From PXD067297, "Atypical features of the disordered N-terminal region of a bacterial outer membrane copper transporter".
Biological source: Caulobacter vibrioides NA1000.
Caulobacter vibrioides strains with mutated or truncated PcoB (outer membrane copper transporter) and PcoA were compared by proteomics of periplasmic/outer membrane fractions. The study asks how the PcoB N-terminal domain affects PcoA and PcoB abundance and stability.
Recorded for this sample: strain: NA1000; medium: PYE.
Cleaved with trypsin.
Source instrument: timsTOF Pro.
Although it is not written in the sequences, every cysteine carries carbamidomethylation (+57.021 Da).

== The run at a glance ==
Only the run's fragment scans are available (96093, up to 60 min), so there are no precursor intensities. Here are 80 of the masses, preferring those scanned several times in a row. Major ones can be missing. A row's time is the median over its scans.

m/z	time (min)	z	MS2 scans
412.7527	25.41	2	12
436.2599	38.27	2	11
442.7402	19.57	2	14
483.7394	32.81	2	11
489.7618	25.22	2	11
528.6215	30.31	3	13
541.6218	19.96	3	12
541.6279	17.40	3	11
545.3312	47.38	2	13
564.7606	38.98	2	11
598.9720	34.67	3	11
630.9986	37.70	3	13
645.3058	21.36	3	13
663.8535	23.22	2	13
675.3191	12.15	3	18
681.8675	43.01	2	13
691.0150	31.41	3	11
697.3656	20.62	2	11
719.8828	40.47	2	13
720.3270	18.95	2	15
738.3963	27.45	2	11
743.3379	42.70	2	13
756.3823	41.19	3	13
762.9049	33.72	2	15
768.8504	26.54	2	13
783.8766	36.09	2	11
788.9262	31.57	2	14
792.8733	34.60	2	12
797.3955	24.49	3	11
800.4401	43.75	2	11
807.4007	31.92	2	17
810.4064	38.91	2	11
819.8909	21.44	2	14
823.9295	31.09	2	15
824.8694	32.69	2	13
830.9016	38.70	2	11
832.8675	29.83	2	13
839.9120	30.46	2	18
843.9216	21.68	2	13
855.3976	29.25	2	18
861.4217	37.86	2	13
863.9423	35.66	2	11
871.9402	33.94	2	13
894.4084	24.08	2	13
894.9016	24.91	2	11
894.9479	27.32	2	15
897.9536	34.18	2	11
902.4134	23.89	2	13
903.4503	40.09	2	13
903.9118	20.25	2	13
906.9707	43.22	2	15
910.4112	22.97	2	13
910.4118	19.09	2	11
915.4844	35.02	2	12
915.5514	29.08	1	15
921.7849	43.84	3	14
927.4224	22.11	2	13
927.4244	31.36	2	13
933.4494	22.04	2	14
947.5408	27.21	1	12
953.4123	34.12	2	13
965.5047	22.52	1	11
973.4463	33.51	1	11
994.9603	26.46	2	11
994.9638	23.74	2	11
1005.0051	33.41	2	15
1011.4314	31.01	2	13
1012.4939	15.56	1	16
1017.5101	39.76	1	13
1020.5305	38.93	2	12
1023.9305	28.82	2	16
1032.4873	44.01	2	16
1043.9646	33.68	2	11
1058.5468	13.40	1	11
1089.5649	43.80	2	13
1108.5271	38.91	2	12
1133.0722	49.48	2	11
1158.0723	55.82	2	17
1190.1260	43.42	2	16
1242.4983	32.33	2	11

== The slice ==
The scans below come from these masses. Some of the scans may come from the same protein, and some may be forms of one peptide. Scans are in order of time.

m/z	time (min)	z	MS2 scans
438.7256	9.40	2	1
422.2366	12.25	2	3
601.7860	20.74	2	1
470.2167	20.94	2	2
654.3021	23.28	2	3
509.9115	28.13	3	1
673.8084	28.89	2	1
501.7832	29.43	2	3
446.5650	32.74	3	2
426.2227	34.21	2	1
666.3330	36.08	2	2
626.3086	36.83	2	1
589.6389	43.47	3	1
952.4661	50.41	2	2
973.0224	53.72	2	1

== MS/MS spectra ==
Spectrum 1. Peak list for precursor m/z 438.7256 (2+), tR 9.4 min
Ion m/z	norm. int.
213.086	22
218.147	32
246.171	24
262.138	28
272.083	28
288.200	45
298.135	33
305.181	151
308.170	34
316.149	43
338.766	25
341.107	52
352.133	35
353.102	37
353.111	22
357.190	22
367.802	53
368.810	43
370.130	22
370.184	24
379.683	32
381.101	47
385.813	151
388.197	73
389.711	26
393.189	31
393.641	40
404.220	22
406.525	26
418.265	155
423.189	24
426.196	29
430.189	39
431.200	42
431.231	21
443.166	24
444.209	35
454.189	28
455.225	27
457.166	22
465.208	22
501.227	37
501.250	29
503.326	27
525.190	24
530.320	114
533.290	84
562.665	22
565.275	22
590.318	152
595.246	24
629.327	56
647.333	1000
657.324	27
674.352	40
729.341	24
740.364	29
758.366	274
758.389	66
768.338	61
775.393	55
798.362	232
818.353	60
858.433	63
Fragment matches: 213.09 (b2-NH3) | 218.15 (y2) | 305.18 (y3) | 316.15 (int(DLS)) | 379.68 (y8-NH3++) | 388.20 (y8++) | 418.27 (y4) | 533.29 (y5) | 590.32 (y6) | 629.33 (y7-H2O) | 647.33 (y7) | 758.37 (y8-NH3) | 775.39 (y8)
Assignment: TQGGDLSAK - 99%
Protein: Transketolase (CCNA_03735, A0A0H3CFS6)

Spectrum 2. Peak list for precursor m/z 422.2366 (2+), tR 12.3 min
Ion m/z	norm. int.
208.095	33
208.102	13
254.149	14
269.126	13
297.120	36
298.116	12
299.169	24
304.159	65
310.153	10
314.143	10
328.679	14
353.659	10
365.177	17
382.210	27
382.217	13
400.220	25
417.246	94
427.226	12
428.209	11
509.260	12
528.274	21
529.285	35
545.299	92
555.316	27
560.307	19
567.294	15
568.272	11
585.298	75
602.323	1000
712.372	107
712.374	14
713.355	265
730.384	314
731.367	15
Fragment matches: 299.17 (b3) | 304.16 (y2) | 314.14 (int(QGQ)) | 400.22 (y3-NH3) | 417.25 (y3) | 427.23 (b4) | 428.21 (int(GQIE)) | 528.27 (y4-NH3) | 545.30 (y4) | 585.30 (y5-NH3) | 602.32 (y5) | 712.37 (y6-H2O) | 713.36 (y6-NH3) | 730.38 (y6)
Assignment: LQGQIER - 99%
Protein: L-threonine dehydratase catabolic TdcB (CCNA_03750, A0A0H3CE74)

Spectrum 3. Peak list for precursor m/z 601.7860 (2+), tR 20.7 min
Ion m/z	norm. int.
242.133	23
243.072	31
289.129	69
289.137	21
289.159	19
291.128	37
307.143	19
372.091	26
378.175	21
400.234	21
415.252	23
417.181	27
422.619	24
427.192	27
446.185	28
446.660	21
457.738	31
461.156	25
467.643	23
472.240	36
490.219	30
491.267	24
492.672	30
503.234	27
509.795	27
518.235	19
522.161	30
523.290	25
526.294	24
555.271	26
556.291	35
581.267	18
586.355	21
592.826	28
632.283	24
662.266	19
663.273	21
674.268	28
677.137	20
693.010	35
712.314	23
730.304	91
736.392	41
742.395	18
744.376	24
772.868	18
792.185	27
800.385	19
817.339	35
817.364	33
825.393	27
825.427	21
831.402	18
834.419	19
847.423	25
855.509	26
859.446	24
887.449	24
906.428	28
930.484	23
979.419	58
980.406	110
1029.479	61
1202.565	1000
Fragment matches: 307.14 (y2) | 378.18 (y3) | 491.27 (y4) | 581.27 (b5) | 712.31 (b6) | 825.39 (b7) | 1202.57 (parent)
Assignment: [-17.0265]-QDRPTMIACK - 90%
Protein: Transketolase (CCNA_03735, A0A0H3CFS6)

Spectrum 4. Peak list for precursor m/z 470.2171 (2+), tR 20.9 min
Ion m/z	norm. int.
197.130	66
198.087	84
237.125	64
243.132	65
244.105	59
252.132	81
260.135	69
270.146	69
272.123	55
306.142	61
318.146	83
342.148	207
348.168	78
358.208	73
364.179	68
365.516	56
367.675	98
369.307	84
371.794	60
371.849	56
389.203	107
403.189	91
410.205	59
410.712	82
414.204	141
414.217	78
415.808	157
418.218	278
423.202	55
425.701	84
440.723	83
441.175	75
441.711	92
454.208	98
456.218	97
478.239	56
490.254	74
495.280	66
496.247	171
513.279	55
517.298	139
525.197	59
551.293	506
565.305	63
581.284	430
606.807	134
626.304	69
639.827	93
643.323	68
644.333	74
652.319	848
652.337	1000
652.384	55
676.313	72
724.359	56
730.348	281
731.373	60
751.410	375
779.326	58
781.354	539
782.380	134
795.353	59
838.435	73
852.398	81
Fragment matches: 272.12 (int(AEA)) | 318.15 (y5-NH3++) | 418.22 (y3) | 581.28 (y4) | 652.32 (y5) | 781.35 (y6) | 852.40 (y7)
Assignment: SAEAYGWR - 99%
Protein: Anhydro-N-acetylmuramic acid kinase (anmK, Q9A757)
Apparently also in the isolation window: TSVTGFATR, 2+, precursor 470.25. Ions: 389.20 (b4) | 551.29 (y5) | 652.34 (y6) | 751.41 (y7) | 838.44 (y8)

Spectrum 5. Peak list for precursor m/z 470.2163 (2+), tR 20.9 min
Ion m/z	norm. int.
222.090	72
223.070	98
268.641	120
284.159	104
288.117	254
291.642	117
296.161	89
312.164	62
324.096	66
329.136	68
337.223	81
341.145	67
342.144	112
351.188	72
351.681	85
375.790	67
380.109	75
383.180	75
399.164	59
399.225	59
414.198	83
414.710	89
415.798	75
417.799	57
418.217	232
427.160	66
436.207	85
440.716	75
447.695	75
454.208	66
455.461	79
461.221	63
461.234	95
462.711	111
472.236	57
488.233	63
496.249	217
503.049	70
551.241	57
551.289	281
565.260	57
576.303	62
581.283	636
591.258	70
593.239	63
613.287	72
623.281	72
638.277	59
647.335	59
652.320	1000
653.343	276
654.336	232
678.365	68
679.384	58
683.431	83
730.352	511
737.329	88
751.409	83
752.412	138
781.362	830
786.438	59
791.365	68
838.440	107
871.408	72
Same precursor as scan 4 and at about the same time. The peaks in common include that scan's y3, y4, y5 and y6.
Fragment matches: 288.12 (b3) | 341.15 (b4-H2O) | 418.22 (y3) | 461.22 (parent-H2O++) | 581.28 (y4) | 652.32 (y5) | 781.36 (y6)
Assignment: SAEAYGWR - 90%
Protein: Anhydro-N-acetylmuramic acid kinase (anmK, Q9A757)

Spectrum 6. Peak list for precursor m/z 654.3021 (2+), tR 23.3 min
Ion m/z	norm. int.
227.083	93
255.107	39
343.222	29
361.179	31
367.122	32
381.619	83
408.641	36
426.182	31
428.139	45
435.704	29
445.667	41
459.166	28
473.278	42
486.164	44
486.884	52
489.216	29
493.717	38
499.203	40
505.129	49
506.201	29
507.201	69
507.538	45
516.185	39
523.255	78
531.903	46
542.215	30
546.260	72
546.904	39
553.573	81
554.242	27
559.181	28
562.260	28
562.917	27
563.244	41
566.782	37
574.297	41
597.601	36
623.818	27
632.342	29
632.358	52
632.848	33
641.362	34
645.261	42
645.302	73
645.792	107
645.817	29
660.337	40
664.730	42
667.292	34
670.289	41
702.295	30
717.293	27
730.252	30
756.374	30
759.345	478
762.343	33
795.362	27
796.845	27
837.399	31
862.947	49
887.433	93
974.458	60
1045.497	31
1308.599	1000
Fragment matches: 361.18 (y3) | 435.70 (y7-NH3++) | 523.26 (y9++) | 645.26 (y5-NH3) | 645.30 (parent-H2O++) | 645.79 (parent-NH3++) | 759.35 (y6) | 887.43 (y7) | 974.46 (y8) | 1045.50 (y9)
Assignment: FDASKPDWADR - 99%
Protein: Transketolase (CCNA_03735, A0A0H3CFS6)

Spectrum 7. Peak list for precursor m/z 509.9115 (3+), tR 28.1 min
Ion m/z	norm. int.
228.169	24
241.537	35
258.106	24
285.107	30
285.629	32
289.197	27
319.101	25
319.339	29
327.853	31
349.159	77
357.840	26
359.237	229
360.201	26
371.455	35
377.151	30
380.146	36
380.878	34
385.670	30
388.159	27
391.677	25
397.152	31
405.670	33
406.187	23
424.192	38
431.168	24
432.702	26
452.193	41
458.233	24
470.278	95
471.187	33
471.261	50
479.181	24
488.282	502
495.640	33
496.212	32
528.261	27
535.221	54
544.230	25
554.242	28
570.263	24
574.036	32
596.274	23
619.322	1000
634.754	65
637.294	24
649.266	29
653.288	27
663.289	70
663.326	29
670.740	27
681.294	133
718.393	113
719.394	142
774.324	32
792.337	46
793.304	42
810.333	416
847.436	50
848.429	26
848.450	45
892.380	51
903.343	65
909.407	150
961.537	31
Fragment matches: 258.11 (int(QE)) | 359.24 (y3) | 397.15 (b7-NH3++) | 405.67 (b7++) | 424.19 (a4) | 452.19 (b4) | 470.28 (y4-H2O) | 471.26 (y4-NH3) | 488.28 (y4) | 496.21 (int(HTQE)) | 535.22 (b5-H2O) | 619.32 (y5) | 663.29 (b6-H2O) | 681.29 (b6) | 718.39 (y6) | 792.34 (b7-H2O) | 793.30 (b7-NH3) | 810.33 (b7) | 847.44 (y7) | 892.38 (b8-NH3) | 909.41 (b8)
Assignment: DAQHTQEVMEALR - 99%
Protein: L-threonine dehydratase catabolic TdcB (CCNA_03750, A0A0H3CE74)

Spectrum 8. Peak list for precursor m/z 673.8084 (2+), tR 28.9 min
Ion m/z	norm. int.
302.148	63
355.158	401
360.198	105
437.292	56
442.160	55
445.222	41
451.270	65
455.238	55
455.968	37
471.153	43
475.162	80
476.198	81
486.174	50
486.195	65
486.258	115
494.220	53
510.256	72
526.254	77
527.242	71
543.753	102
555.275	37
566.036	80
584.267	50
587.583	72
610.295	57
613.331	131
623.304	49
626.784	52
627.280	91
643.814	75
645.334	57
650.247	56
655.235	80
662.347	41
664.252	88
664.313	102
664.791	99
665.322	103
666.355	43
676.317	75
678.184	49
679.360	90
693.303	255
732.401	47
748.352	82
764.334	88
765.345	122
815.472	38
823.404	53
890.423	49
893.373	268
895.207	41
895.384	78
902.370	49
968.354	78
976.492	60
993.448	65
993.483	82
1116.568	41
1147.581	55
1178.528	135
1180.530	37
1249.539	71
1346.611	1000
Fragment matches: 355.16 (b4) | 476.20 (y3-NH3) | 664.79 (parent-H2O++) | 693.30 (y5) | 764.33 (y6) | 893.37 (y7) | 1249.54 (y11)
Assignment: PADAVEAAECWK - 99%
Protein: Transketolase (CCNA_03735, A0A0H3CFS6)

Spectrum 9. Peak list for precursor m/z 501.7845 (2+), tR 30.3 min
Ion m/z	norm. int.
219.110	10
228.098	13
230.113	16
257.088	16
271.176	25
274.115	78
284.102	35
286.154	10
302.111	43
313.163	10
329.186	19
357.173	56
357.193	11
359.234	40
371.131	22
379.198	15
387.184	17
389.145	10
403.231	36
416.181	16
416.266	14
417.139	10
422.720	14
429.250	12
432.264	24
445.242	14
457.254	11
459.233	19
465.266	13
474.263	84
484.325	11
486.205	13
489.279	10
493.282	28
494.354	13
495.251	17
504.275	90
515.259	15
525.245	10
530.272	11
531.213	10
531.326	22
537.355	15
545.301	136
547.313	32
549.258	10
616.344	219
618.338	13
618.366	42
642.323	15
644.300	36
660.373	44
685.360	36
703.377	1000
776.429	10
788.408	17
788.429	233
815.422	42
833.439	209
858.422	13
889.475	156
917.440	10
Fragment matches: 432.26 (y3) | 445.24 (y8++) | 531.33 (y4) | 660.37 (y5) | 788.43 (y7) | 889.48 (y8)
Assignment: ITGAEVWVK - 99%
Protein: L-threonine dehydratase catabolic TdcB (CCNA_03750, A0A0H3CE74)
Apparently also in the isolation window: DWSAADAIR, 2+, precursor 502.74. Ions: 302.11 (b2) | 389.15 (b3) | 474.26 (y4) | 545.30 (y5) | 616.34 (y6) | 703.38 (y7)

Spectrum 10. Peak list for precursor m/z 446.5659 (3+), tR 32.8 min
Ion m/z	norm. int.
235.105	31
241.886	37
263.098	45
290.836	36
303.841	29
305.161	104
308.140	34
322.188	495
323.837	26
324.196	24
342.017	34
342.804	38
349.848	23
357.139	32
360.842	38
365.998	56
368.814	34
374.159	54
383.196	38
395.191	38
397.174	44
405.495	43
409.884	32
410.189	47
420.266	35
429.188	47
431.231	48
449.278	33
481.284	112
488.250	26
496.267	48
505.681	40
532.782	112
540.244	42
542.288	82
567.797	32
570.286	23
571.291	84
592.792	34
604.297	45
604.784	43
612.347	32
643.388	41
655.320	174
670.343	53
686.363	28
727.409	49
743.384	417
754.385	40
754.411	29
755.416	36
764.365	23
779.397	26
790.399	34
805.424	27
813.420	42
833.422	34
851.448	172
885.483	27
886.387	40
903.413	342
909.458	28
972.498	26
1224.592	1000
Fragment matches: 305.16 (y2-NH3) | 322.19 (y2) | 374.16 (int(CGR)) | 532.78 (y9++) | 604.30 (y10-NH3++) | 655.32 (y5) | 754.39 (y6) | 754.41 (b7) | 833.42 (y7-H2O) | 851.45 (y7) | 1224.59 (y10)
Assignment: LCGRPVAFDFR - 99%
Protein: Anhydro-N-acetylmuramic acid kinase (anmK, Q9A757)

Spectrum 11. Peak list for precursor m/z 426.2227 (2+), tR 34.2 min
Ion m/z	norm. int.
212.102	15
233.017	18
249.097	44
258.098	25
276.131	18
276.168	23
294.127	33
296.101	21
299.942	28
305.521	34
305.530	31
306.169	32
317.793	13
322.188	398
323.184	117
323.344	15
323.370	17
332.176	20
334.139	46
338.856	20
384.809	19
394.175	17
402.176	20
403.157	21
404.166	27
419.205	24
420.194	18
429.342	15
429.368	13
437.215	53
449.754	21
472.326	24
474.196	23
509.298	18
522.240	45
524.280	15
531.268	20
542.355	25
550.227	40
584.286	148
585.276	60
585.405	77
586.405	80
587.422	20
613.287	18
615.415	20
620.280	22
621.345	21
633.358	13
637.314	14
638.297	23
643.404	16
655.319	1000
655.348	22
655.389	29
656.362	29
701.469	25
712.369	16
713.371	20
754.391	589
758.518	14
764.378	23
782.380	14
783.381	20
Relative to scan 10, the neutral mass is about 486.25 Da lighter. The peaks in common include that scan's y2, y5 and y6.
Fragment matches: 322.19 (y2) | 334.14 (int(AFD)) | 419.21 (y3-H2O) | 420.19 (y3-NH3) | 437.22 (y3) | 584.29 (y4) | 637.31 (y5-H2O) | 638.30 (y5-NH3) | 655.32 (y5) | 754.39 (y6)
Assignment: PVAFDFR - 99%
Protein: Anhydro-N-acetylmuramic acid kinase (anmK, Q9A757)

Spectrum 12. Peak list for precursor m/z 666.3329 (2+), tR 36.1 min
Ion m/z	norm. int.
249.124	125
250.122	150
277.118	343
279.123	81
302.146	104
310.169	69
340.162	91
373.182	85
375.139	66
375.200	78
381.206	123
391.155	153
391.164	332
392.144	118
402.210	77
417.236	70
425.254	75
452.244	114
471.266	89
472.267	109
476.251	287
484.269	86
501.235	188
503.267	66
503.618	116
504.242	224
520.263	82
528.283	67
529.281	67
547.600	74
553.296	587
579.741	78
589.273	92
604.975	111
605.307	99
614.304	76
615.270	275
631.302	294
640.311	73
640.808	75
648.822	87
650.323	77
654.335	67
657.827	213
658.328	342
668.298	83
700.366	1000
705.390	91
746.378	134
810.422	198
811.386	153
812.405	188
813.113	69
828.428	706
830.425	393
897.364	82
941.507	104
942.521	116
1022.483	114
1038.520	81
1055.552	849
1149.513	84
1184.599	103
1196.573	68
Fragment matches: 249.12 (a2) | 277.12 (b2) | 381.21 (y3) | 391.16 (b3) | 452.24 (y4) | 471.27 (y8++) | 476.25 (a4) | 504.24 (b4) | 528.28 (y9++) | 553.30 (y5) | 614.30 (b5-H2O) | 615.27 (b5-NH3) | 657.83 (parent-NH3++) | 658.33 (parent-NH3++ M+1) | 700.37 (y6) | 810.42 (y7-H2O) | 811.39 (y7-NH3) | 828.43 (y7) | 941.51 (y8) | 1022.48 (b9) | 1038.52 (y9-NH3) | 1055.55 (y9) | 1184.60 (y10)
Assignment: FENLQFTAAYK - 99%
Protein: L-threonine dehydratase catabolic TdcB (CCNA_03750, A0A0H3CE74)

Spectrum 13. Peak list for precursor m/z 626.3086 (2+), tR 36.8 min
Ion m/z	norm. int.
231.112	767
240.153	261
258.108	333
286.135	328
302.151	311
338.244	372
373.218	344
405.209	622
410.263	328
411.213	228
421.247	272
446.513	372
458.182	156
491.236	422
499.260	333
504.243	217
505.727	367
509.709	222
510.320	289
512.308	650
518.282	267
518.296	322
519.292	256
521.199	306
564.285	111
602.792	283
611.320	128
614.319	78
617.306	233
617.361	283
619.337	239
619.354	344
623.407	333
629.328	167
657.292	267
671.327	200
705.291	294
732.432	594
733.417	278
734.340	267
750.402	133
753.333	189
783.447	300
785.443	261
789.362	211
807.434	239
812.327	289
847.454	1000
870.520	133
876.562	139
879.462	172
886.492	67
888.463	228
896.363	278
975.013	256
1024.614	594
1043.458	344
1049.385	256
Fragment matches: 258.11 (b3) | 405.21 (y3) | 518.30 (y4) | 617.31 (parent-H2O++) | 619.34 (y5) | 732.43 (y6) | 734.34 (b7) | 847.45 (y7)
Assignment: GAEFDITIETR - 90%
Protein: L-threonine dehydratase catabolic TdcB (CCNA_03750, A0A0H3CE74)

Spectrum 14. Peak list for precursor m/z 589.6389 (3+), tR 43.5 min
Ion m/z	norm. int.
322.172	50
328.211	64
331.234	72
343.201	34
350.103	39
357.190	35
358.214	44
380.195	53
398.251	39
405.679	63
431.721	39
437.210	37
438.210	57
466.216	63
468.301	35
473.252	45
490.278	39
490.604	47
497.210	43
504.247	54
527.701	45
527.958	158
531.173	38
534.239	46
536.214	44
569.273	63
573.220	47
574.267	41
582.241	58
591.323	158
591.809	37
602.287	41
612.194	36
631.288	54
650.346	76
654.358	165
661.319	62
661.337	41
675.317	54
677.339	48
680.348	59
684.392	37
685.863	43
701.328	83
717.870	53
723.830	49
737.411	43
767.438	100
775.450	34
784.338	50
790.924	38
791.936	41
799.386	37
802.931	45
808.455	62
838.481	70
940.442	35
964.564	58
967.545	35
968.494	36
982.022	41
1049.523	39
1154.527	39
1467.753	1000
Fragment matches: 331.23 (y3) | 468.30 (y4) | 650.35 (y12++) | 654.36 (y6) | 677.34 (y13-NH3++) | 685.86 (y13++) | 767.44 (y7) | 790.92 (y15++) | 838.48 (y8) | 1467.75 (y14)
Assignment: GELPANAFEALDAHIAK - 99%
Protein: Transketolase (CCNA_03735, A0A0H3CFS6)

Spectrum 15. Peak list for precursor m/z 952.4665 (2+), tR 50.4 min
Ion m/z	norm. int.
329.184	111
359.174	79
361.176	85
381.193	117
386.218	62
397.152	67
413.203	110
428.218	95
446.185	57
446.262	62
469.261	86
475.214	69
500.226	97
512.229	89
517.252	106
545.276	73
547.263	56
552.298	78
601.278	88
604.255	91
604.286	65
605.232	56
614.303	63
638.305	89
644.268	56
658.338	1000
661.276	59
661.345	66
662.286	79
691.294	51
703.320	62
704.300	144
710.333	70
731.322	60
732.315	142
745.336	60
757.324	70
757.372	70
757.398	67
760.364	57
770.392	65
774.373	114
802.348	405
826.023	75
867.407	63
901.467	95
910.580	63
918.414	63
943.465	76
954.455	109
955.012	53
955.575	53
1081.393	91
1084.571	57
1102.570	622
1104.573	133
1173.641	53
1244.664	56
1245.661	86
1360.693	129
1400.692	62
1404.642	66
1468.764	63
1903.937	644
Fragment matches: 359.17 (b4) | 413.20 (int(TVPD)) | 446.19 (int(AMGW)) | 446.26 (y4) | 658.34 (y6) | 703.32 (a7) | 731.32 (b7) | 757.40 (y7) | 802.35 (b8) | 867.41 (y16++) | 943.47 (parent-H2O++) | 1084.57 (y10-H2O) | 1102.57 (y10) | 1244.66 (y12)
Assignment: VAMGWDAAPFTVPDDIAK - 90%
Protein: Transketolase (CCNA_03735, A0A0H3CFS6)

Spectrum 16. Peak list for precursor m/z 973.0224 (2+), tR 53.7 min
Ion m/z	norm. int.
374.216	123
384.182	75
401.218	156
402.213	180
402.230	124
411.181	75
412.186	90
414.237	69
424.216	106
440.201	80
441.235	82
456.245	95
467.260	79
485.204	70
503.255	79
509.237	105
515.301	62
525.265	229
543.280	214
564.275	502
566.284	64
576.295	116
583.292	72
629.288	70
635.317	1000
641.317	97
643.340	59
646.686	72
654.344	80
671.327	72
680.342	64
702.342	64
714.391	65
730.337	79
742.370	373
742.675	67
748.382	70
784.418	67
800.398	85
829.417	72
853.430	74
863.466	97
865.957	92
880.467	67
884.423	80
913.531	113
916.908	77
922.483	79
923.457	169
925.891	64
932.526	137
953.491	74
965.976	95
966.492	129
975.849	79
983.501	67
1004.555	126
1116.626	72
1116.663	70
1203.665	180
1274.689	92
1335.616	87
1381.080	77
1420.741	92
Fragment matches: 384.18 (y3-NH3) | 401.22 (y3) | 525.27 (b6-H2O) | 543.28 (b6) | 564.28 (y4) | 635.32 (y5) | 643.34 (a8) | 671.33 (b8) | 742.37 (b9) | 829.42 (b10) | 865.96 (y18++) | 922.48 (y19++) | 932.53 (y8) | 1116.63 (y10) | 1203.67 (y11) | 1274.69 (y12)
Assignment: TIAEGAGAASLAALLAYPER - 99%
Protein: L-threonine dehydratase catabolic TdcB (CCNA_03750, A0A0H3CE74)

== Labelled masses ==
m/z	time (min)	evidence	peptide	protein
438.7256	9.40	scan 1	TQGGDLSAK	Transketolase (A0A0H3CFS6)
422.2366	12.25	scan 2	LQGQIER	L-threonine dehydratase catabolic TdcB (A0A0H3CE74)
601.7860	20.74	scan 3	[-17.0265]-QDRPTMIACK	Transketolase (A0A0H3CFS6)
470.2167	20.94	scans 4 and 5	SAEAYGWR	anmK
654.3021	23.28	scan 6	FDASKPDWADR	Transketolase (A0A0H3CFS6)
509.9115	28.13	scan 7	DAQHTQEVMEALR	L-threonine dehydratase catabolic TdcB (A0A0H3CE74)
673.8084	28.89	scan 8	PADAVEAAECWK	Transketolase (A0A0H3CFS6)
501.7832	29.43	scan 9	ITGAEVWVK	L-threonine dehydratase catabolic TdcB (A0A0H3CE74)
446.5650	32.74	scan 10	LCGRPVAFDFR	anmK
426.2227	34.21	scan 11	PVAFDFR	anmK
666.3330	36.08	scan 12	FENLQFTAAYK	L-threonine dehydratase catabolic TdcB (A0A0H3CE74)
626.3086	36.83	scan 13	GAEFDITIETR	L-threonine dehydratase catabolic TdcB (A0A0H3CE74)
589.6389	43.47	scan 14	GELPANAFEALDAHIAK	Transketolase (A0A0H3CFS6)
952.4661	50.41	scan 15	VAMGWDAAPFTVPDDIAK	Transketolase (A0A0H3CFS6)
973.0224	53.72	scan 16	TIAEGAGAASLAALLAYPER	L-threonine dehydratase catabolic TdcB (A0A0H3CE74)

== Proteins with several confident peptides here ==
- Scans 1, 3, 6, 8, 14 and 15: 6 peptides of Transketolase (CCNA_03735, A0A0H3CFS6). These scans cover residues 48-58, 232-241, 272-289, 324-340, 487-498 and 522-530 of its 653 residues.
- Scans 2, 7, 9, 12, 13 and 16: 6 peptides of L-threonine dehydratase catabolic TdcB (CCNA_03750, A0A0H3CE74). These scans cover residues 15-21, 33-52, 271-290 and 368-391 of its 400 residues.
- Scans 4, 5, 10 and 11: 3 peptides of Anhydro-N-acetylmuramic acid kinase (anmK, Q9A757). These scans cover residues 130-140 and 319-326 of its 371 residues.